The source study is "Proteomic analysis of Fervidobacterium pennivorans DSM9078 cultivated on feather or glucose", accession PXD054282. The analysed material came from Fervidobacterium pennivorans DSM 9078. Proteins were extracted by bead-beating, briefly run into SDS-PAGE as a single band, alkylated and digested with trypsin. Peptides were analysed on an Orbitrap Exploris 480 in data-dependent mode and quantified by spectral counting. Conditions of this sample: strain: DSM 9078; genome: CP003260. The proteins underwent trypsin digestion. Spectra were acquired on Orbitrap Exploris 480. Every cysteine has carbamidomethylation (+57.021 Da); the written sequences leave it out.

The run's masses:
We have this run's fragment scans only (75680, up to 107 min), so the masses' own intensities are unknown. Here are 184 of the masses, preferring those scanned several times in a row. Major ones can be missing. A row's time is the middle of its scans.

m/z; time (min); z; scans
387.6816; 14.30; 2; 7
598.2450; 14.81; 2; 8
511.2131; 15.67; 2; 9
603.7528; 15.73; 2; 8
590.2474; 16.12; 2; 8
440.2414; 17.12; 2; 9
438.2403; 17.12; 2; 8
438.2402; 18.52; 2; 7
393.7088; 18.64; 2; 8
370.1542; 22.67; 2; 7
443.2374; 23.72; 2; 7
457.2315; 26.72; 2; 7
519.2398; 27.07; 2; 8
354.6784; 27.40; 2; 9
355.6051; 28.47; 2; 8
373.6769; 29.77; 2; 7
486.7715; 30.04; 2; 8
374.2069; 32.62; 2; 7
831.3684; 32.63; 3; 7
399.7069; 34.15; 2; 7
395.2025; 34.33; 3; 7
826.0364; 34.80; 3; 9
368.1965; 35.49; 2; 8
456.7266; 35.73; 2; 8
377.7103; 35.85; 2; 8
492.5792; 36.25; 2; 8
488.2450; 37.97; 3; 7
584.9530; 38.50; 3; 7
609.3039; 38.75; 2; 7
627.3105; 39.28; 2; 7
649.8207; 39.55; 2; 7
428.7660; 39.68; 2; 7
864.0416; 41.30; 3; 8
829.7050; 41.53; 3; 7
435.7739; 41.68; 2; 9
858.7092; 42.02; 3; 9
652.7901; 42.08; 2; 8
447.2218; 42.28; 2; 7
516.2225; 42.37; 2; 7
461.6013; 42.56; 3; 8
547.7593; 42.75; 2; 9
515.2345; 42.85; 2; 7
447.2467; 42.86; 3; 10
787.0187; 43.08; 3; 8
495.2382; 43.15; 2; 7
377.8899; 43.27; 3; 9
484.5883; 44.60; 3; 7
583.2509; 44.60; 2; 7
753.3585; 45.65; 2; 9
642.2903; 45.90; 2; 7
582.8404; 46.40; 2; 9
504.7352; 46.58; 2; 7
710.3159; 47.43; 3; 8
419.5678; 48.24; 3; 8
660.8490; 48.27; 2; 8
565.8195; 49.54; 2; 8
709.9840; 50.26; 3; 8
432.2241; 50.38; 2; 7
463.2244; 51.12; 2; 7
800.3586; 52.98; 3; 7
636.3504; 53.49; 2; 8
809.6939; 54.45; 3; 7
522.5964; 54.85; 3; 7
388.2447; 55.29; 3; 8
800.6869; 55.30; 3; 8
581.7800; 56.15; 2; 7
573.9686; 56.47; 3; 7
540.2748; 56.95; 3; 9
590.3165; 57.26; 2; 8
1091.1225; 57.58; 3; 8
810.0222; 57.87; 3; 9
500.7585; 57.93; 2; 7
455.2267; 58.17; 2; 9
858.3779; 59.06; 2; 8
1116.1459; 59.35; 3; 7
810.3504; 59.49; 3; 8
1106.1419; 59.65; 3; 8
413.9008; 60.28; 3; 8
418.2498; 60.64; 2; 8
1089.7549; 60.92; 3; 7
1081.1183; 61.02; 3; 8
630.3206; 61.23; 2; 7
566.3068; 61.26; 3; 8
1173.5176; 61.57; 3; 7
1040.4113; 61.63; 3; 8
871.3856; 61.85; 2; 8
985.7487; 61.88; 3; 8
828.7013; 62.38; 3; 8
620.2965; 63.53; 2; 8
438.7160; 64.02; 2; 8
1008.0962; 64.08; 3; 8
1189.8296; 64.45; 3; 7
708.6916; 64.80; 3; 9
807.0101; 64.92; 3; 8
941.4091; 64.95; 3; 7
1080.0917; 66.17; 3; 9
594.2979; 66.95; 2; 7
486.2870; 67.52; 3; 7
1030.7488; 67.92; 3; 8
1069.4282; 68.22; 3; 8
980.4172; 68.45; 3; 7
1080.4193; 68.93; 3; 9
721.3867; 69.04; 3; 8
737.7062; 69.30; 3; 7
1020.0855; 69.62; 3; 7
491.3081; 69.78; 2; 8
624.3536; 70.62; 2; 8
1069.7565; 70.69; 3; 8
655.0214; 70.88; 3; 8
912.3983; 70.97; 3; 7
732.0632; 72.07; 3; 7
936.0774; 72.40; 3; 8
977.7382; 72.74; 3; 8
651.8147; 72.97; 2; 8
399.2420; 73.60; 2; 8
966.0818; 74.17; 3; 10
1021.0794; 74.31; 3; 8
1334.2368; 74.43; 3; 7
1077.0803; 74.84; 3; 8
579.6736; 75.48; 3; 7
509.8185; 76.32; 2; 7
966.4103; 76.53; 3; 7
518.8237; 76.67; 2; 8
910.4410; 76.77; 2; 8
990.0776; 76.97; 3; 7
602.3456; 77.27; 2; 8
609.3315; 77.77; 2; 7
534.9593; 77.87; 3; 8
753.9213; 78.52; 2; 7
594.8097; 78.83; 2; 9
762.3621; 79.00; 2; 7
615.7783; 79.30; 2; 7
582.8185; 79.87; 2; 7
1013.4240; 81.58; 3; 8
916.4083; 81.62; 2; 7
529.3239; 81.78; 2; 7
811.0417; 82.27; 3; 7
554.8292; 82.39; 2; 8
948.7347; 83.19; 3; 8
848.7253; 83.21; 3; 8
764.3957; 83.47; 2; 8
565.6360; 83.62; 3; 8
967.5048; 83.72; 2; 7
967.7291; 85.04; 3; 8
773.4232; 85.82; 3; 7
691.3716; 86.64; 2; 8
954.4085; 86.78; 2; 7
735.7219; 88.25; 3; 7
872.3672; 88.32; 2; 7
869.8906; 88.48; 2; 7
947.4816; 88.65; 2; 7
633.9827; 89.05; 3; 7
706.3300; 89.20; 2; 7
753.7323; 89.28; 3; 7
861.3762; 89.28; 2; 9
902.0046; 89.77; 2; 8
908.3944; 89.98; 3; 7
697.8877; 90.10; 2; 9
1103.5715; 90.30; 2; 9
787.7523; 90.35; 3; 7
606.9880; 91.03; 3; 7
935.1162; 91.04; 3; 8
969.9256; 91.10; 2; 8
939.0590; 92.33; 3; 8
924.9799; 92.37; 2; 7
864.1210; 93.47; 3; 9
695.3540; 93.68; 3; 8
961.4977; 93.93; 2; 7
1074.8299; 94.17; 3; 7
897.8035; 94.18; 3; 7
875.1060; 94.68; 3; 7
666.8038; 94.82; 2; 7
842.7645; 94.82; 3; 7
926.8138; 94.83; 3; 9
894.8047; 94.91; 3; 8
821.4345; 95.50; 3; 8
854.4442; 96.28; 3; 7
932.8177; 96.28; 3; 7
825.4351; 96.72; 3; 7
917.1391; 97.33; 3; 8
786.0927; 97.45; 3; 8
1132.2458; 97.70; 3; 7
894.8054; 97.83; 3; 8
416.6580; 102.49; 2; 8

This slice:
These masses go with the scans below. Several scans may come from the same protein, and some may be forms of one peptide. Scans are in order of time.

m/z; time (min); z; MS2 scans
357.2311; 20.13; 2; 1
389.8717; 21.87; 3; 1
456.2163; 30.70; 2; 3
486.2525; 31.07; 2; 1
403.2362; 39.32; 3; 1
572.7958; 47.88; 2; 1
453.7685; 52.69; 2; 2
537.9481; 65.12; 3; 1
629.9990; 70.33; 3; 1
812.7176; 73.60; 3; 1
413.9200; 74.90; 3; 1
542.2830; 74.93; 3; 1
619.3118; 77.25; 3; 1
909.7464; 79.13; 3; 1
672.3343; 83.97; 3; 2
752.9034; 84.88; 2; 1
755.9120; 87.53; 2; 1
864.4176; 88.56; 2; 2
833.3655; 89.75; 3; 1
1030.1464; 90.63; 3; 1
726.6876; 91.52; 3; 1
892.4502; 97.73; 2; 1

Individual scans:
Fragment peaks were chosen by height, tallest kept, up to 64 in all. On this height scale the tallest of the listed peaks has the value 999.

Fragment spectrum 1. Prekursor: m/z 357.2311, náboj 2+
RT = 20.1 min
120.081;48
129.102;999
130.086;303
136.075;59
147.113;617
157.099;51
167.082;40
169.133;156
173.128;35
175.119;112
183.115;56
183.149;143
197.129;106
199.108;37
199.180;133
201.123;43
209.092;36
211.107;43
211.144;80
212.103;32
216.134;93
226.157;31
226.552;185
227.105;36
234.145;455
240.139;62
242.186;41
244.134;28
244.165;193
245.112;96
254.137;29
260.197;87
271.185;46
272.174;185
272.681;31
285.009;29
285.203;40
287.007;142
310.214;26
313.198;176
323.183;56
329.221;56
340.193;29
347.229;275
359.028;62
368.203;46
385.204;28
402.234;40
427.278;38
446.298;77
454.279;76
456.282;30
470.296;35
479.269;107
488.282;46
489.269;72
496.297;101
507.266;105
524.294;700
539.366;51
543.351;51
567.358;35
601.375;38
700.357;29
Candidates: not identified

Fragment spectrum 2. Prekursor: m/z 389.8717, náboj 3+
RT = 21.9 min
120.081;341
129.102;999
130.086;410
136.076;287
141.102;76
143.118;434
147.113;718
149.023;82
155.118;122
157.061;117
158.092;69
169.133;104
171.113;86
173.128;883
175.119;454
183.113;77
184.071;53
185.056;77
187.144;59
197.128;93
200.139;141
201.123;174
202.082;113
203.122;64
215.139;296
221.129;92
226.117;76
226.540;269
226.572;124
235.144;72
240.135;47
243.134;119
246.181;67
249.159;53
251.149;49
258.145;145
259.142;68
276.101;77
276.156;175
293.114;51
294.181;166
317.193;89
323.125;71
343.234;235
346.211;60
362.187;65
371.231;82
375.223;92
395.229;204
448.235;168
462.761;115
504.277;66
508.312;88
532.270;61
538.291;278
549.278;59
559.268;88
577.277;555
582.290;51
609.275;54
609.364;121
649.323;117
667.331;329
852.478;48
Candidates:
1. SNNDKTLTFK: 99%
Peak annotations: 129.102 = y1-H2O, 147.113 = y1, 130.086 = y1-NH3, 120.081 = imm. F, 343.234 = int. KTL, 395.229 = y3, 294.181 = y2, 609.364 = y5, 202.082 = b2, 508.312 = y4, 185.056 = b2-NH3, 532.270 = y9-NH3 2+, 184.071 = b2-H2O, 852.478 = y7

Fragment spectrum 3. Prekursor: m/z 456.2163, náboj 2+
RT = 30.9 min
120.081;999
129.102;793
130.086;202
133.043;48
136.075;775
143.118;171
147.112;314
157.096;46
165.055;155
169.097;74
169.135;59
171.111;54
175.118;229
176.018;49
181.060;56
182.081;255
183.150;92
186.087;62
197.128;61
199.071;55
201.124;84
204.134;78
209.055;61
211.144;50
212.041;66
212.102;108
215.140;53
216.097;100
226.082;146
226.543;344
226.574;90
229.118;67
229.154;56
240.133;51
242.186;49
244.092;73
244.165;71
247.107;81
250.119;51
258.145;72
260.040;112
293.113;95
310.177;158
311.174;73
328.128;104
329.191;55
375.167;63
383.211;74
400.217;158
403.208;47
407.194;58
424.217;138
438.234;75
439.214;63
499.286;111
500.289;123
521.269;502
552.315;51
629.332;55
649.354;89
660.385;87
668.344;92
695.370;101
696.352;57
Candidates:
1. ENFPNYK: 99%
Peak annotations: 120.081 = imm. F, 129.102 = y1-H2O, 136.075 = imm. Y, 521.269 = y4, 147.112 = y1, 130.086 = y1-NH3, 310.177 = y2, 226.082 = b2-H2O, 424.217 = y3, 212.102 = int. PN, 216.097 = a2, 668.344 = y5, 244.092 = b2, 375.167 = int. PNY, 407.194 = y3-NH3

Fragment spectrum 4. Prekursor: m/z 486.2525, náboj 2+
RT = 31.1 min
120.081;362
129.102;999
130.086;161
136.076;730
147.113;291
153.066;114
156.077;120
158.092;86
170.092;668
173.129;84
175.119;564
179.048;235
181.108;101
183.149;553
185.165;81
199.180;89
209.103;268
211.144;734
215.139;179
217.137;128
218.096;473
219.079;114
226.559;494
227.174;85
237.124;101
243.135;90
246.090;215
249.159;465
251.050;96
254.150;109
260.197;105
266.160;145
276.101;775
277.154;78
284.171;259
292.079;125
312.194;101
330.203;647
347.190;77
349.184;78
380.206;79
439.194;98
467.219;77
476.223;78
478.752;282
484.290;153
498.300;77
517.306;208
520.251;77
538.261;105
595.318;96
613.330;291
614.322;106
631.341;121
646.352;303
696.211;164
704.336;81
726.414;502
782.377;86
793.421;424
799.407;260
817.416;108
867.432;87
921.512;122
Candidates:
1. NMLESLHK: 99%
Peak annotations: 129.102 = y1-H2O, 726.414 = y6, 218.096 = a2, 613.330 = y5, 147.113 = y1, 284.171 = y2, 246.090 = b2, 130.086 = y1-NH3, 484.290 = y4, 266.160 = y2-H2O, 595.318 = y5-H2O
Probable second peptide in the scan: HAETVKFETQLR (3+), giving 175.119 = y1, 209.103 = b2, 439.194 = b4, 517.306 = y4, 538.261 = b5, 646.352 = y5, 793.421 = y6, 921.512 = y7

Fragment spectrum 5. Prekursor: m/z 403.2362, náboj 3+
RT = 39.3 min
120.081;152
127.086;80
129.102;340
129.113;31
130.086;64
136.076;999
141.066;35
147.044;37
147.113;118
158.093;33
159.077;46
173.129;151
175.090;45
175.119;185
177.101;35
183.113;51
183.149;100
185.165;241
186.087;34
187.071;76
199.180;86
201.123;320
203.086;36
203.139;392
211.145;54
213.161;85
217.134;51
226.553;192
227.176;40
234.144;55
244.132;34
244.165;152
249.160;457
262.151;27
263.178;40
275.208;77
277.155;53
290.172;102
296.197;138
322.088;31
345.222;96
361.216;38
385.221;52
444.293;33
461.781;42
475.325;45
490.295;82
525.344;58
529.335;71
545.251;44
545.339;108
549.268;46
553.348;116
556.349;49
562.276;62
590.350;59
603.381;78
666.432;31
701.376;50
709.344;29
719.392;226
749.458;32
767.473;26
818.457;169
Candidates:
1. YIIVEDSIKK: 99%
Peak annotations: 136.076 = imm. Y, 249.160 = a2, 129.102 = y1-H2O, 719.392 = y6, 818.457 = y7, 147.113 = y1, 275.208 = y2, 130.086 = y1-NH3, 590.350 = y5, 277.155 = b2, 701.376 = y6-H2O, 475.325 = y4

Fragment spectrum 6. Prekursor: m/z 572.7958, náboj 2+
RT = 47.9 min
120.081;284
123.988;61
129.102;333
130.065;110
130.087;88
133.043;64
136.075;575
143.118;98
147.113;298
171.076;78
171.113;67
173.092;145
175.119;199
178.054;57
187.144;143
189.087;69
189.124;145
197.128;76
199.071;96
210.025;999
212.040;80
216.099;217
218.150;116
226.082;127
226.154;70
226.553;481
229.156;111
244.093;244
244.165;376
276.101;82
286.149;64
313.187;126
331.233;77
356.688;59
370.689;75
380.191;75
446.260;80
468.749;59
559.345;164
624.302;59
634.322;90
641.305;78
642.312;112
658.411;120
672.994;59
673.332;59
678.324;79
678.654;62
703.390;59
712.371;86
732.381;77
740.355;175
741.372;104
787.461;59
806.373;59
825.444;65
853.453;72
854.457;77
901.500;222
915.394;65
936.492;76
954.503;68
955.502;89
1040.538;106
Candidates:
1. NENEVLDIAK: 99%
Peak annotations: 129.102 = y1-H2O, 147.113 = y1, 244.093 = b2, 901.500 = y8, 216.099 = a2, 559.345 = y5, 226.082 = b2-H2O, 658.411 = y6, 218.150 = y2, 130.087 = y1-NH3, 446.260 = y4, 331.233 = y3, 787.461 = y7

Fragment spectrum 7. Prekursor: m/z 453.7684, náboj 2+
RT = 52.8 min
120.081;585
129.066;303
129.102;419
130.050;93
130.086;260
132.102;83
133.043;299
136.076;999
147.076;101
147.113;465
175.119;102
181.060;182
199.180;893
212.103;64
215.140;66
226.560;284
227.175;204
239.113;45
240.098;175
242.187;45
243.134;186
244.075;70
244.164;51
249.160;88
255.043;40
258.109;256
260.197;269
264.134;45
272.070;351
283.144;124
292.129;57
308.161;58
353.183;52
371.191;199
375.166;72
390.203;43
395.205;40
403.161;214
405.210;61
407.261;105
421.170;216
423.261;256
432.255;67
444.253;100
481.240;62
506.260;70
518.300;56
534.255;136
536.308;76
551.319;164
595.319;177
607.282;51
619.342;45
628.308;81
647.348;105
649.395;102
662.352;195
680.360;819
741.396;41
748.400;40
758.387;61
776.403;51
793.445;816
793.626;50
Candidates:
1. ILEQYLK: 99%
Peak annotations: 136.076 = imm. Y, 199.180 = a2, 680.360 = y5, 793.445 = y6, 147.113 = y1, 129.102 = y1-H2O, 260.197 = y2, 130.086 = y1-NH3, 258.109 = int. EQ, 423.261 = y3, 421.170 = int. EQY, 403.161 = int. EQY-H2O, 227.175 = b2, 371.191 = int. LEQ, 662.352 = y5-H2O, 243.134 = int. LE, 240.098 = int. EQ-H2O, 551.319 = y4, 534.255 = int. LEQY, 215.140 = int. LE-CO, 405.210 = int. QYL, 292.129 = int. QY, 353.183 = int. LEQ-H2O, 264.134 = int. QY-CO, 242.187 = y2-H2O

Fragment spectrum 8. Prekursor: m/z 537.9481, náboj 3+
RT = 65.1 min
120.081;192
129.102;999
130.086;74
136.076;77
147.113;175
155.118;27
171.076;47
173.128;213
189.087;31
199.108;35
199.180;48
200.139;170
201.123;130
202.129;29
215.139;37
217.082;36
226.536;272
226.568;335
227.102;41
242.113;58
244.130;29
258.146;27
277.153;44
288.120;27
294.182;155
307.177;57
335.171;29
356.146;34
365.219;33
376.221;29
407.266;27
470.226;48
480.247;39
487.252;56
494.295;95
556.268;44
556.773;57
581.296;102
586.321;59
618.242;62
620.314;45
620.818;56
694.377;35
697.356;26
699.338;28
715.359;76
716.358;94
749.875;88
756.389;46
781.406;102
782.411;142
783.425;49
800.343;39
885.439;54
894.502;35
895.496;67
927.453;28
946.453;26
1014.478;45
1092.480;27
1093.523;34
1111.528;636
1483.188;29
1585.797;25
Candidates:
1. ISTAKPEEFDSLFK: 99%
Peak annotations: 129.102 = y1-H2O, 1111.528 = y9, 173.128 = a2, 120.081 = imm. F, 147.113 = y1, 294.182 = y2, 201.123 = b2, 494.295 = y4, 749.875 = y13 2+, 130.086 = y1-NH3, 618.242 = int. PEEFD, 556.773 = y9 2+ M+1, 620.818 = y10 2+ M+1, 885.439 = y7, 756.389 = y6, 620.314 = y10 2+, 1014.478 = y8, 277.153 = y2-NH3, 556.268 = y9 2+, 356.146 = int. PEE, 1093.523 = y9-H2O, 202.129 = b2 M+1, 407.266 = y3, 697.356 = y12-H2O 2+
Probable second peptide in the scan: KETQVEISLTDAFK (3+), giving 258.146 = b2, 365.219 = y3, 480.247 = y4, 487.252 = b4, 581.296 = y5, 586.321 = b5, 694.377 = y6, 715.359 = b6, 781.406 = y7

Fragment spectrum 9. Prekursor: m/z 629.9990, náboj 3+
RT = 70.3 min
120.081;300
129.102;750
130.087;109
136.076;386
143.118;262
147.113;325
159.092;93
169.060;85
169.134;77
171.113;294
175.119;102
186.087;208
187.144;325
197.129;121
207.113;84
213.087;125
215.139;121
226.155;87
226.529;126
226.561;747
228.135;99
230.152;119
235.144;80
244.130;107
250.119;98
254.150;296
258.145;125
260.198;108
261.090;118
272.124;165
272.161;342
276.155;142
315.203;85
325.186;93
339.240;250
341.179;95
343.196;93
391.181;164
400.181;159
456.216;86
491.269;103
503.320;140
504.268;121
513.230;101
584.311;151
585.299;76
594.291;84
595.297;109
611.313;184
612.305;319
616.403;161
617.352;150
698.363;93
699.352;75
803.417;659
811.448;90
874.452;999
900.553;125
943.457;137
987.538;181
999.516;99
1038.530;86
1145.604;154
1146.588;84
Candidates: unidentified
A peptide near this m/z would explain some peaks: LGTIAGELLDEK (2+), giving 147.113 = y1, 171.113 = b2, 272.161 = b3, 276.155 = y2, 391.181 = y3, 504.268 = y4, 617.352 = y5, 803.417 = y7, 874.452 = y8, 987.538 = y9, 1145.604 = y11

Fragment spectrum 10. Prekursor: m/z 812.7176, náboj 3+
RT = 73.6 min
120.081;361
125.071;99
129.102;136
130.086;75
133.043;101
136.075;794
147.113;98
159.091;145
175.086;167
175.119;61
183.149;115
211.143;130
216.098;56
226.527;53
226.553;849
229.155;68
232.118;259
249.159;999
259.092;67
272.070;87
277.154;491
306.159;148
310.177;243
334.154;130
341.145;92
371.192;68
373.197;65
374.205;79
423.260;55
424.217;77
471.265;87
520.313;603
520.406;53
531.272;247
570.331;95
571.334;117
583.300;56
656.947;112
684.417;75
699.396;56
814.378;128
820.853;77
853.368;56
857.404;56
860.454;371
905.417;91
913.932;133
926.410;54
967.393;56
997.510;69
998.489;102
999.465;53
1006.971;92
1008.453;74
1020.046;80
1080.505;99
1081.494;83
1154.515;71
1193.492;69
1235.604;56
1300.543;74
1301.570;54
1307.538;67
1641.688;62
Candidates:
1. YIFWNTDNFTHHPGADPLYK: 99%
Peak annotations: 249.159 = a2, 136.075 = imm. Y, 520.313 = y4, 277.154 = b2, 860.454 = y8, 120.081 = imm. F, 310.177 = y2, 306.159 = int. FW-CO, 159.091 = imm. W, 129.102 = y1-H2O, 913.932 = y16 2+, 211.143 = int. PL, 334.154 = int. FW, 183.149 = int. PL-CO, 1080.505 = y18 2+, 147.113 = y1, 1006.971 = y17 2+, 341.145 = int. PGAD, 905.417 = y16-NH3 2+, 374.205 = int. PLY, 424.217 = b3, 130.086 = y1-NH3, 997.510 = y9, 373.197 = y7-H2O 2+, 216.098 = int. NT, 1235.604 = y11, 423.260 = y3

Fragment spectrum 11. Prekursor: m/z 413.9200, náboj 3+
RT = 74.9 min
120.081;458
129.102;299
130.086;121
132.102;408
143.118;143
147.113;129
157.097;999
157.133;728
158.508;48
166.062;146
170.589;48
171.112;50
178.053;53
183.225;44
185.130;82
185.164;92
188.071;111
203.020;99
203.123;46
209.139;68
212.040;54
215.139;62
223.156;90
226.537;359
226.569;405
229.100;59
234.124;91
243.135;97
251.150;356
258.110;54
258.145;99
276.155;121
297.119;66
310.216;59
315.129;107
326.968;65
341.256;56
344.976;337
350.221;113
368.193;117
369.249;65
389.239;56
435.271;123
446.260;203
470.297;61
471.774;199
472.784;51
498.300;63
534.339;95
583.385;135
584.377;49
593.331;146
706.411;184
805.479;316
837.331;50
Candidates:
1. AILHVLFGLEK: 99%
Peak annotations: 157.133 = a2, 120.081 = imm. F, 805.479 = y7, 129.102 = y1-H2O, 446.260 = y4, 471.774 = y8 2+, 706.411 = y6, 593.331 = y5, 147.113 = y1, 435.271 = b4, 130.086 = y1-NH3, 276.155 = y2, 350.221 = int. LHV, 258.145 = y2-H2O, 534.339 = b5, 185.130 = b2, 389.239 = y3

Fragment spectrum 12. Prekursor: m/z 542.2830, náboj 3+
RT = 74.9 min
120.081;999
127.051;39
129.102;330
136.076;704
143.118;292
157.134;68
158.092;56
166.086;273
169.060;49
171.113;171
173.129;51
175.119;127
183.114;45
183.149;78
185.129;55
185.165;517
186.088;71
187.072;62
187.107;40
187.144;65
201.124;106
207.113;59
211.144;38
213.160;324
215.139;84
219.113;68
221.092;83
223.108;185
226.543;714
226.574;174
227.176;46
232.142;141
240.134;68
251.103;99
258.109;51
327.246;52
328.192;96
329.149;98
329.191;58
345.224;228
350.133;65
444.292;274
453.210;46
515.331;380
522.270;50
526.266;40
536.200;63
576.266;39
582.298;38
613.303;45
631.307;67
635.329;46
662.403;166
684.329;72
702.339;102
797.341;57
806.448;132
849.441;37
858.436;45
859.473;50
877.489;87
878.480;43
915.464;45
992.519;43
Candidates:
1. IVYGEADAGSFAVLGR: 99%
Peak annotations: 120.081 = imm. F, 136.076 = imm. Y, 185.165 = a2, 515.331 = y5, 213.160 = b2, 143.118 = int. AV-CO, 444.292 = y4, 345.224 = y3, 171.113 = int. AV, 662.403 = y6, 232.142 = y2, 806.448 = y8, 175.119 = y1, 877.489 = y9, 221.092 = int. YG, 219.113 = int. FA, 350.133 = int. YGE, 187.072 = int. GE, 158.092 = y1-NH3, 258.109 = int. GEA, 859.473 = y9-H2O, 169.060 = int. GE-H2O, 992.519 = y10

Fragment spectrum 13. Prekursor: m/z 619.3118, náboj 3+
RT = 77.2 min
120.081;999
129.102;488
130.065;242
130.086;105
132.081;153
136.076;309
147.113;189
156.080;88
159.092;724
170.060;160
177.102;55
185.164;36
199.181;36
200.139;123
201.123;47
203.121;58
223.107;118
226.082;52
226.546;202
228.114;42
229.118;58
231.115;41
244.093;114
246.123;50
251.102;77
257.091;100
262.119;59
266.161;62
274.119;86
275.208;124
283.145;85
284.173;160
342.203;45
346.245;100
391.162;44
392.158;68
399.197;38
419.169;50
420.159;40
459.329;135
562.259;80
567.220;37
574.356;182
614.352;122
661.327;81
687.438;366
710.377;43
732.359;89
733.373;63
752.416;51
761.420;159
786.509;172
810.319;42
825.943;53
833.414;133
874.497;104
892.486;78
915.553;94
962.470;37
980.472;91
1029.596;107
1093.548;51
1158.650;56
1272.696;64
Candidates:
1. WSYFNENEVLDIAKK: 99%
Peak annotations: 120.081 = imm. F, 159.092 = imm. W, 129.102 = y1-H2O, 687.438 = y6, 136.076 = imm. Y, 147.113 = y1, 574.356 = y5, 786.509 = y7, 459.329 = y4, 275.208 = y2, 200.139 = int. AK, 223.107 = int. SY-CO, 244.093 = int. NE, 1029.596 = y9, 130.086 = y1-NH3, 346.245 = y3, 915.553 = y8, 274.119 = b2, 251.102 = int. SY, 262.119 = int. FN, 229.118 = int. EV, 226.082 = int. NE-H2O, 246.123 = a2, 419.169 = b3-H2O, 201.123 = int. EV-CO, 342.203 = int. EVL, 391.162 = int. FNE, 710.377 = y12 2+

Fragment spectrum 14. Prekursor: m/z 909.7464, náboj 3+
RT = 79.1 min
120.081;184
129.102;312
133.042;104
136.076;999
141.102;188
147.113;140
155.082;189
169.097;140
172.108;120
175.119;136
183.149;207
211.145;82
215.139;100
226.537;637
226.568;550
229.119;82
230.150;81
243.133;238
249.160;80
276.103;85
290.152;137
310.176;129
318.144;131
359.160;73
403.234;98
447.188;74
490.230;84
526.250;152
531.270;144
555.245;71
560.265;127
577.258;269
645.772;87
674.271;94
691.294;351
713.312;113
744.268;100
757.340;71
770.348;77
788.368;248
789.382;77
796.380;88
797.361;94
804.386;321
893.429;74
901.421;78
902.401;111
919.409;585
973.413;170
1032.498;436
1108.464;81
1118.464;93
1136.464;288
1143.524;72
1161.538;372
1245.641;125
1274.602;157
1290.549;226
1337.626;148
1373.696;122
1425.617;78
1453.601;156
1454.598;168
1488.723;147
Candidates:
1. TKYGCFTDYPGYLEIDLNSNNDK: 99%
Peak annotations: 136.076 = imm. Y, 919.409 = y8, 1032.498 = y9, 1161.538 = y10, 691.294 = y6, 804.386 = y7, 129.102 = y1-H2O, 1136.464 = b9, 577.258 = y5, 243.133 = int. LE, 1290.549 = b11, 155.082 = int. PG, 120.081 = imm. F, 973.413 = b8, 1454.598 = b12 M+1, 1274.602 = y11, 1453.601 = b12, 147.113 = y1, 318.144 = int. YPG, 902.401 = y8-NH3, 133.042 = imm. C(cam), 215.139 = int. LE-CO, 674.271 = y6-NH3, 1118.464 = b9-H2O, 796.380 = y14 2+, 645.772 = b11 2+, 490.230 = y4, 229.119 = int. ID, 230.150 = b2, 1425.617 = a12, 359.160 = y3-NH3, 1143.524 = y10-H2O, 757.340 = b6
Probable second peptide in the scan: APYDGAGSLTVYVTDYK (2+), giving 169.097 = b2, 310.176 = y2, 447.188 = b4, 526.250 = y4, 1245.641 = y11, 1373.696 = y13, 1488.723 = y14

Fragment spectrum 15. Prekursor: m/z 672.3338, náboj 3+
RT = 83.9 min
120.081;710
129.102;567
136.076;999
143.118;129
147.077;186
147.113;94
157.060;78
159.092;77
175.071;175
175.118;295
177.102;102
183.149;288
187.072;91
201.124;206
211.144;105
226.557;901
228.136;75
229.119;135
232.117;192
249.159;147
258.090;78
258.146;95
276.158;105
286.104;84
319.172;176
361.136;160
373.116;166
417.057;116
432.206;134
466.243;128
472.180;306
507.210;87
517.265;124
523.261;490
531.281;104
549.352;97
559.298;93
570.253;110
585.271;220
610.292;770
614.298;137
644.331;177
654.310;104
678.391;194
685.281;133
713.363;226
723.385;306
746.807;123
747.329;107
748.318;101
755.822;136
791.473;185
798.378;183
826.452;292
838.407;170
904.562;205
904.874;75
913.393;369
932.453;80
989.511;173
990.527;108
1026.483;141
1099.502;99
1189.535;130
Candidates:
1. KIPCDVIYLDIDYMEK: 99%
Peak annotations: 136.076 = imm. Y, 129.102 = y1-H2O, 913.393 = y7, 723.385 = b12 2+, 826.452 = b7, 713.363 = b6, 585.271 = int. PCDVI, 798.378 = y6, 989.511 = b8, 373.116 = int. PCD, 1026.483 = y8, 614.298 = b5, 685.281 = y5, 1189.535 = y9, 570.253 = y4, 276.158 = y2, 258.146 = y2-H2O, 147.113 = y1, 507.210 = int. DIDY

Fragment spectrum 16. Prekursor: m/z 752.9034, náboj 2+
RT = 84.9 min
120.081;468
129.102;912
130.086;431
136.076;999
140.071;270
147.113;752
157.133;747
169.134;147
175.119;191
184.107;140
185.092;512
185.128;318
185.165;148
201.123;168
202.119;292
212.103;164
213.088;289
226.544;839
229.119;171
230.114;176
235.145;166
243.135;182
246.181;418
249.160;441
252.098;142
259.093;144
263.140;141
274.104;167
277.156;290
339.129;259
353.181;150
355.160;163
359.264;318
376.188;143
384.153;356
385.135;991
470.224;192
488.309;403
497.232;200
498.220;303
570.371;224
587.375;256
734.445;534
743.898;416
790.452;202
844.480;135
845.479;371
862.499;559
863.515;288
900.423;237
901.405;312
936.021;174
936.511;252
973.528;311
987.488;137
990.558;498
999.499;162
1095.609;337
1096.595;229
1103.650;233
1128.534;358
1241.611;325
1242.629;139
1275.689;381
Candidates:
1. QTGDLQQFVELVK: 99%
Peak annotations: 385.135 = b4-NH3, 129.102 = y1-H2O, 147.113 = y1, 862.499 = y7, 734.445 = y6, 990.558 = y8, 120.081 = imm. F, 130.086 = y1-NH3, 246.181 = y2, 743.898 = p-H2O 2+, 488.309 = y4, 1275.689 = y11, 845.479 = y7-NH3, 1128.534 = b10-H2O, 384.153 = b4-H2O, 1241.611 = b11-H2O, 359.264 = y3, 901.405 = b8-NH3, 973.528 = y8-NH3, 498.220 = b5-NH3, 202.119 = a2, 213.088 = b2-NH3, 587.375 = y5, 900.423 = b8-H2O, 1103.650 = y9, 497.232 = b5-H2O, 243.135 = int. EL, 230.114 = b2, 229.119 = int. DL, 201.123 = int. DL-CO, 274.104 = int. TGD, 212.103 = b2-H2O, 999.499 = b9-H2O, 376.188 = int. FVE, 844.480 = y7-H2O

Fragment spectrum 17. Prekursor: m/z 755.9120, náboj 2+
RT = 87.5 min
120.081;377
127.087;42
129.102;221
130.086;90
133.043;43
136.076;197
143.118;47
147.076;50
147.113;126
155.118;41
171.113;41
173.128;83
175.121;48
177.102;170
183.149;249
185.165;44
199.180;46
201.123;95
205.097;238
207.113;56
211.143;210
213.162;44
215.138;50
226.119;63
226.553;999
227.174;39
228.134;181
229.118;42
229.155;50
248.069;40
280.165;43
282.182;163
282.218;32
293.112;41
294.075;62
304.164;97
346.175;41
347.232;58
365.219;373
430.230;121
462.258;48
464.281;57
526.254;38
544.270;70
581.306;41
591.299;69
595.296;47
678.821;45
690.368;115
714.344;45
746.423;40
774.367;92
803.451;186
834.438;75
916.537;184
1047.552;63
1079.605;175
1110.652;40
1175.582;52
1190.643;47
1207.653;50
Candidates:
1. GFVQYIIVEDSIK: 99%
Peak annotations: 120.081 = imm. F, 205.097 = b2, 129.102 = y1-H2O, 136.076 = imm. Y, 803.451 = y7, 916.537 = y8, 1079.605 = y9, 177.102 = a2, 147.113 = y1, 690.368 = y6, 304.164 = b3, 130.086 = y1-NH3, 591.299 = y5, 347.232 = y3, 1207.653 = y10, 462.258 = y4, 1190.643 = y10-NH3, 595.296 = b5

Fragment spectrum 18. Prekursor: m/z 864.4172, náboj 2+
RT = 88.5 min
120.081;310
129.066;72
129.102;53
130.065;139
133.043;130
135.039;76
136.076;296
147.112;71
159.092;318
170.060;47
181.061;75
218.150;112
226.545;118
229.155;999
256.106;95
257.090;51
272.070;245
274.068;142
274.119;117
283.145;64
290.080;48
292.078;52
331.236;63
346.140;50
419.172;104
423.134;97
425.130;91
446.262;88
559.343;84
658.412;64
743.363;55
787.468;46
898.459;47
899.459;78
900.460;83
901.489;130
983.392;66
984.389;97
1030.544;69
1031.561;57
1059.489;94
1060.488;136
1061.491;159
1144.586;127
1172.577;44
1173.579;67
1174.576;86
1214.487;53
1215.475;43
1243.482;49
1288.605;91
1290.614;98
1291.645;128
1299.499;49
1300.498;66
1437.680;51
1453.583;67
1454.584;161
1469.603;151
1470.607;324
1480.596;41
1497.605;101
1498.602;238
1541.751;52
Compared with scan 13, this peptide measures about 128.09 Da lighter. Shared peaks include scan 13's b2 and y1. Moved by the same mass: scan 13's y3 to 218.150 (y2 here), y4 to 331.236 (y3 here), y5 to 446.262 (y4 here), y6 to 559.343 (y5 here), y7 to 658.412 (y6 here).
Candidates:
1. WSYFNENEVLDIAK: 99%
Peak annotations: 159.092 = imm. W, 120.081 = imm. F, 136.076 = imm. Y, 901.489 = y8, 1291.645 = y11, 1144.586 = y10, 274.119 = b2, 218.150 = y2, 419.172 = b3-H2O, 256.106 = b2-H2O, 446.262 = y4, 559.343 = y5, 147.112 = y1, 1030.544 = y9, 658.412 = y6, 331.236 = y3, 129.102 = y1-H2O, 1541.751 = y13, 1437.680 = y12-NH3, 787.468 = y7

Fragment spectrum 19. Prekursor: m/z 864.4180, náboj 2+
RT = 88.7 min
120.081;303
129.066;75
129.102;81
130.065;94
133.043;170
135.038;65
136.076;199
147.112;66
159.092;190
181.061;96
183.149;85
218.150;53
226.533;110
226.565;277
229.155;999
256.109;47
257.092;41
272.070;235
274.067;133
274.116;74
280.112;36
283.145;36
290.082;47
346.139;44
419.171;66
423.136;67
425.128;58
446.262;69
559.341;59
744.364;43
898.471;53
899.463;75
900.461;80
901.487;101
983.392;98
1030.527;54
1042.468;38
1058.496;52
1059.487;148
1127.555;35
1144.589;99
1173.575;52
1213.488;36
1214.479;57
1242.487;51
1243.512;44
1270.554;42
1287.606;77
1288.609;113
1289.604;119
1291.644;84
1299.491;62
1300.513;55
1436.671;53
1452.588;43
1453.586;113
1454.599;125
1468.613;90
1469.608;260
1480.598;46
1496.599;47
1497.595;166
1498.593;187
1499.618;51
Same precursor as scan 18 and at about the same time. The peaks in common include scan 18's y1, y2, y4, y5, y8, y9, y10 and y11.
Candidates:
1. WSYFNENEVLDIAK: 99%
Peak annotations: 120.081 = imm. F, 136.076 = imm. Y, 159.092 = imm. W, 901.487 = y8, 1144.589 = y10, 1291.644 = y11, 129.102 = y1-H2O, 274.116 = b2, 446.262 = y4, 419.171 = b3-H2O, 147.112 = y1, 559.341 = y5, 1030.527 = y9, 218.150 = y2, 1436.671 = y12-H2O, 256.109 = b2-H2O, 1127.555 = y10-NH3

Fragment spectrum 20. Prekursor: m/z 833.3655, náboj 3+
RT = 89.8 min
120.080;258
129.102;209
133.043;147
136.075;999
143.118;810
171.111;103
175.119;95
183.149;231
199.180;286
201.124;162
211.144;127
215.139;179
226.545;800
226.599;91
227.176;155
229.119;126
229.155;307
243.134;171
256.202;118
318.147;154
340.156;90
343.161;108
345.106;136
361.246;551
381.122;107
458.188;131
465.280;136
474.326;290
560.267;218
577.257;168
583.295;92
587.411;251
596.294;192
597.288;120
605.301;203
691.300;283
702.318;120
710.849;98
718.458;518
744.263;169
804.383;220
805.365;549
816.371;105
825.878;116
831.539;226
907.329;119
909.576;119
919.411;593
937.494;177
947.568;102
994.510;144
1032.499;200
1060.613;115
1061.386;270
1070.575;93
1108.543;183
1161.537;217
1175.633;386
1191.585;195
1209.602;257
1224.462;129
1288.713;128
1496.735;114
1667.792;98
Relative to scan 14, this peptide measures about 229.14 Da lighter. Shared peaks include that scan's y5, y6, y7, y8, y9 and y10. Shifted by that mass: scan 14's b8 to 744.263 (b6 here), b9 to 907.329 (b7 here), b12 to 1224.462 (b10 here).
Candidates:
1. YGCFTDYPGYLEIDLNSNNDK: 99%
Peak annotations: 136.075 = imm. Y, 919.411 = y8, 691.300 = y6, 120.080 = imm. F, 804.383 = y7, 560.267 = int. PGYLE, 1161.537 = y10, 129.102 = y1-H2O, 1032.499 = y9, 744.263 = b6, 577.257 = y5, 318.147 = int. YPG, 133.043 = imm. C(cam), 1224.462 = b10, 907.329 = b7, 343.161 = int. DLN, 381.122 = b3

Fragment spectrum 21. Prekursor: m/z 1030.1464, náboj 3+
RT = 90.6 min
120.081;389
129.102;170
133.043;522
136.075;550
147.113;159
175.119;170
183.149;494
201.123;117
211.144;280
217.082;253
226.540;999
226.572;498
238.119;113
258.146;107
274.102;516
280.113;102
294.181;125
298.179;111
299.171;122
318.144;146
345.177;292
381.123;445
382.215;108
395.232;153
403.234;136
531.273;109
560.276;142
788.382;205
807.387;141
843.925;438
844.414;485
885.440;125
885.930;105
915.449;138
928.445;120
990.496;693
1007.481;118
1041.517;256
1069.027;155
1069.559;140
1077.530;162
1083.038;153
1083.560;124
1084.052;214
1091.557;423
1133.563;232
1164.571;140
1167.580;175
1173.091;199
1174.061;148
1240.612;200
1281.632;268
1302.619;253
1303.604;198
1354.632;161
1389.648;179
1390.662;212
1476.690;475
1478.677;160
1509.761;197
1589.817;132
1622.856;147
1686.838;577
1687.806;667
Compared with scan 20, this peptide measures about 590.34 Da heavier. Shared peaks include that scan's b3. Shifted by that mass: that scan's y5 to 1167.580 (y10 here), y6 to 1281.632 (y11 here), y8 to 1509.761 (y13 here), y9 to 1622.856 (y14 here).
Candidates:
1. YGCFTDYPGYLEIDLNSNNDKTLTFK: 90%
Peak annotations: 136.075 = imm. Y, 133.043 = imm. C(cam), 381.123 = b3, 1091.557 = y19 2+, 120.081 = imm. F, 345.177 = int. DKT, 1281.632 = y11, 1173.091 = y20 2+, 1509.761 = y13, 1167.580 = y10, 129.102 = y1-H2O, 1354.632 = y23 2+, 147.113 = y1, 1083.038 = y19-NH3 2+, 395.232 = y3, 1622.856 = y14, 318.144 = int. YPG, 560.276 = int. PGYLE, 1164.571 = y20-NH3 2+, 294.181 = y2

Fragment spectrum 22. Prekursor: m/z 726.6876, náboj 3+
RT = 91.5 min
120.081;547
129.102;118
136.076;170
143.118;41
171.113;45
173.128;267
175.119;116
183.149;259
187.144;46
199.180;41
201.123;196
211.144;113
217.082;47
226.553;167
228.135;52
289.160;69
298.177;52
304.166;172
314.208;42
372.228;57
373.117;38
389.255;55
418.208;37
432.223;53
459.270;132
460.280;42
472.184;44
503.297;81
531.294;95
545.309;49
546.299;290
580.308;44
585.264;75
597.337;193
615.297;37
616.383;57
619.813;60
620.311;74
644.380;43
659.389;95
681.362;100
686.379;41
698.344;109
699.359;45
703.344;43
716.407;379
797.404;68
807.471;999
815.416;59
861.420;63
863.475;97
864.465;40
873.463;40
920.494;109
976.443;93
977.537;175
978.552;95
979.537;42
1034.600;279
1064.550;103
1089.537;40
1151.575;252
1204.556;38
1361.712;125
Candidates:
1. IPCDVIYLDIDYMEKYK: 90%
Peak annotations: 183.149 = a2, 136.076 = imm. Y, 129.102 = y1-H2O, 211.144 = b2, 698.344 = b6, 976.443 = y7, 585.264 = b5, 797.404 = y12 2+, 861.420 = b7, 1089.537 = b9, 1204.556 = y9
Probable second peptide in the scan: VGFIGGIPIPPVER (2+), giving 175.119 = y1, 304.166 = b3, 531.294 = b6, 597.337 = y5, 644.380 = b7, 807.471 = y7, 1034.600 = y10

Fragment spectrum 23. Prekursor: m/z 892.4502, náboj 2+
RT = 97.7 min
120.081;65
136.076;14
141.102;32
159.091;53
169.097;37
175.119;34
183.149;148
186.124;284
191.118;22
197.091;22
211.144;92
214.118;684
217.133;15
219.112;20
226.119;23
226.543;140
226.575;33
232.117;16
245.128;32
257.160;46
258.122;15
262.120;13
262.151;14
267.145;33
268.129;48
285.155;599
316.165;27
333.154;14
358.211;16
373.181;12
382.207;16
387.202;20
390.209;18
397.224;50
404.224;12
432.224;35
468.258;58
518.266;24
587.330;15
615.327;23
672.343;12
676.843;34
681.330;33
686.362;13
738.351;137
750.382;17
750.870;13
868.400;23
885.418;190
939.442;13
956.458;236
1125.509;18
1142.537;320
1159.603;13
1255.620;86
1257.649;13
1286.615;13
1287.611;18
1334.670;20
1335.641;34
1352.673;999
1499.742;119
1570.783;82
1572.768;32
Candidates:
1. NVAFPIWAFGYQQSR: 99%
Peak annotations: 1352.673 = y11, 214.118 = b2, 285.155 = b3, 1142.537 = y9, 186.124 = a2, 956.458 = y8, 885.418 = y7, 183.149 = int. PI-CO, 738.351 = y6, 1499.742 = y12, 211.144 = int. PI, 1255.620 = y10, 1570.783 = y13, 120.081 = imm. F, 468.258 = int. PIWA, 159.091 = imm. W, 397.224 = int. PIW, 268.129 = b3-NH3, 257.160 = a3, 432.224 = b4, 175.119 = y1, 676.843 = y11 2+, 1335.641 = y11-NH3, 267.145 = b3-H2O, 681.330 = y5, 245.128 = int. FP, 316.165 = int. AFP, 518.266 = y4, 615.327 = int. PIWAF, 868.400 = y7-NH3, 191.118 = int. AF-CO, 197.091 = b2-NH3, 219.112 = int. AF, 1334.670 = y11-H2O, 1125.509 = y9-NH3, 390.209 = y3, 750.382 = y12 2+, 358.211 = int. FPI, 258.122 = int. WA, 217.133 = int. FP-CO, 262.151 = y2, 136.076 = imm. Y, 373.181 = y3-NH3

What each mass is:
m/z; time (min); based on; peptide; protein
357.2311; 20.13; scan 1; not assigned; -
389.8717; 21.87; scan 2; SNNDKTLTFK; Family 31 glycosyl hydrolase, alpha-glucosidase (H9UED9)
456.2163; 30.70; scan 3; ENFPNYK; Family 31 glycosyl hydrolase, alpha-glucosidase (H9UED9)
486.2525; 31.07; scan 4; NMLESLHK; Family 31 glycosyl hydrolase, alpha-glucosidase (H9UED9)
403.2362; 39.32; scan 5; YIIVEDSIKK; Family 31 glycosyl hydrolase, alpha-glucosidase (H9UED9)
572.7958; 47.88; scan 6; NENEVLDIAK; Family 31 glycosyl hydrolase, alpha-glucosidase (H9UED9)
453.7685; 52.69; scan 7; ILEQYLK; Family 31 glycosyl hydrolase, alpha-glucosidase (H9UED9)
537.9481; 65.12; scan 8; ISTAKPEEFDSLFK; Family 31 glycosyl hydrolase, alpha-glucosidase (H9UED9)
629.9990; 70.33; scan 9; not assigned; -
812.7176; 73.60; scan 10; YIFWNTDNFTHHPGADPLYK; Family 31 glycosyl hydrolase, alpha-glucosidase (H9UED9)
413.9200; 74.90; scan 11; AILHVLFGLEK; tmcAL
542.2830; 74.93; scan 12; IVYGEADAGSFAVLGR; Family 31 glycosyl hydrolase, alpha-glucosidase (H9UED9)
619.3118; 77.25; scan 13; WSYFNENEVLDIAKK; Family 31 glycosyl hydrolase, alpha-glucosidase (H9UED9)
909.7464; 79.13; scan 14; TKYGCFTDYPGYLEIDLNSNNDK; Family 31 glycosyl hydrolase, alpha-glucosidase (H9UED9)
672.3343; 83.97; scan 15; KIPCDVIYLDIDYMEK; Family 31 glycosyl hydrolase, alpha-glucosidase (H9UED9)
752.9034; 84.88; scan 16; QTGDLQQFVELVK; tmcAL
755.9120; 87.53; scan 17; GFVQYIIVEDSIK; Family 31 glycosyl hydrolase, alpha-glucosidase (H9UED9)
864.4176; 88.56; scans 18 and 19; WSYFNENEVLDIAK; Family 31 glycosyl hydrolase, alpha-glucosidase (H9UED9)
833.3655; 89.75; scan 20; YGCFTDYPGYLEIDLNSNNDK; Family 31 glycosyl hydrolase, alpha-glucosidase (H9UED9)
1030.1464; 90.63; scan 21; YGCFTDYPGYLEIDLNSNNDKTLTFK; Family 31 glycosyl hydrolase, alpha-glucosidase (H9UED9)
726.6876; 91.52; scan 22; IPCDVIYLDIDYMEKYK; Family 31 glycosyl hydrolase, alpha-glucosidase (H9UED9)
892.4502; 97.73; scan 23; NVAFPIWAFGYQQSR; Family 31 glycosyl hydrolase, alpha-glucosidase (H9UED9)

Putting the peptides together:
- Scans 2, 3, 4, 5, 6, 7, 8, 10, 12, 13, 14, 15, 17, 18, 19, 20, 21, 22 and 23: 18 peptides of Family 31 glycosyl hydrolase, alpha-glucosidase (Ferpe_1831, H9UED9). These scans cover residues 5-20, 25-38, 82-101, 115-142, 147-167, 172-201, 206-223 and 230-244 of its 722 residues.
- Scans 11 and 16: 2 peptides of tRNA(Met) cytidine acetate ligase (tmcAL, H9UEY4). These scans cover residues 282-294 and 306-316 of its 423 residues.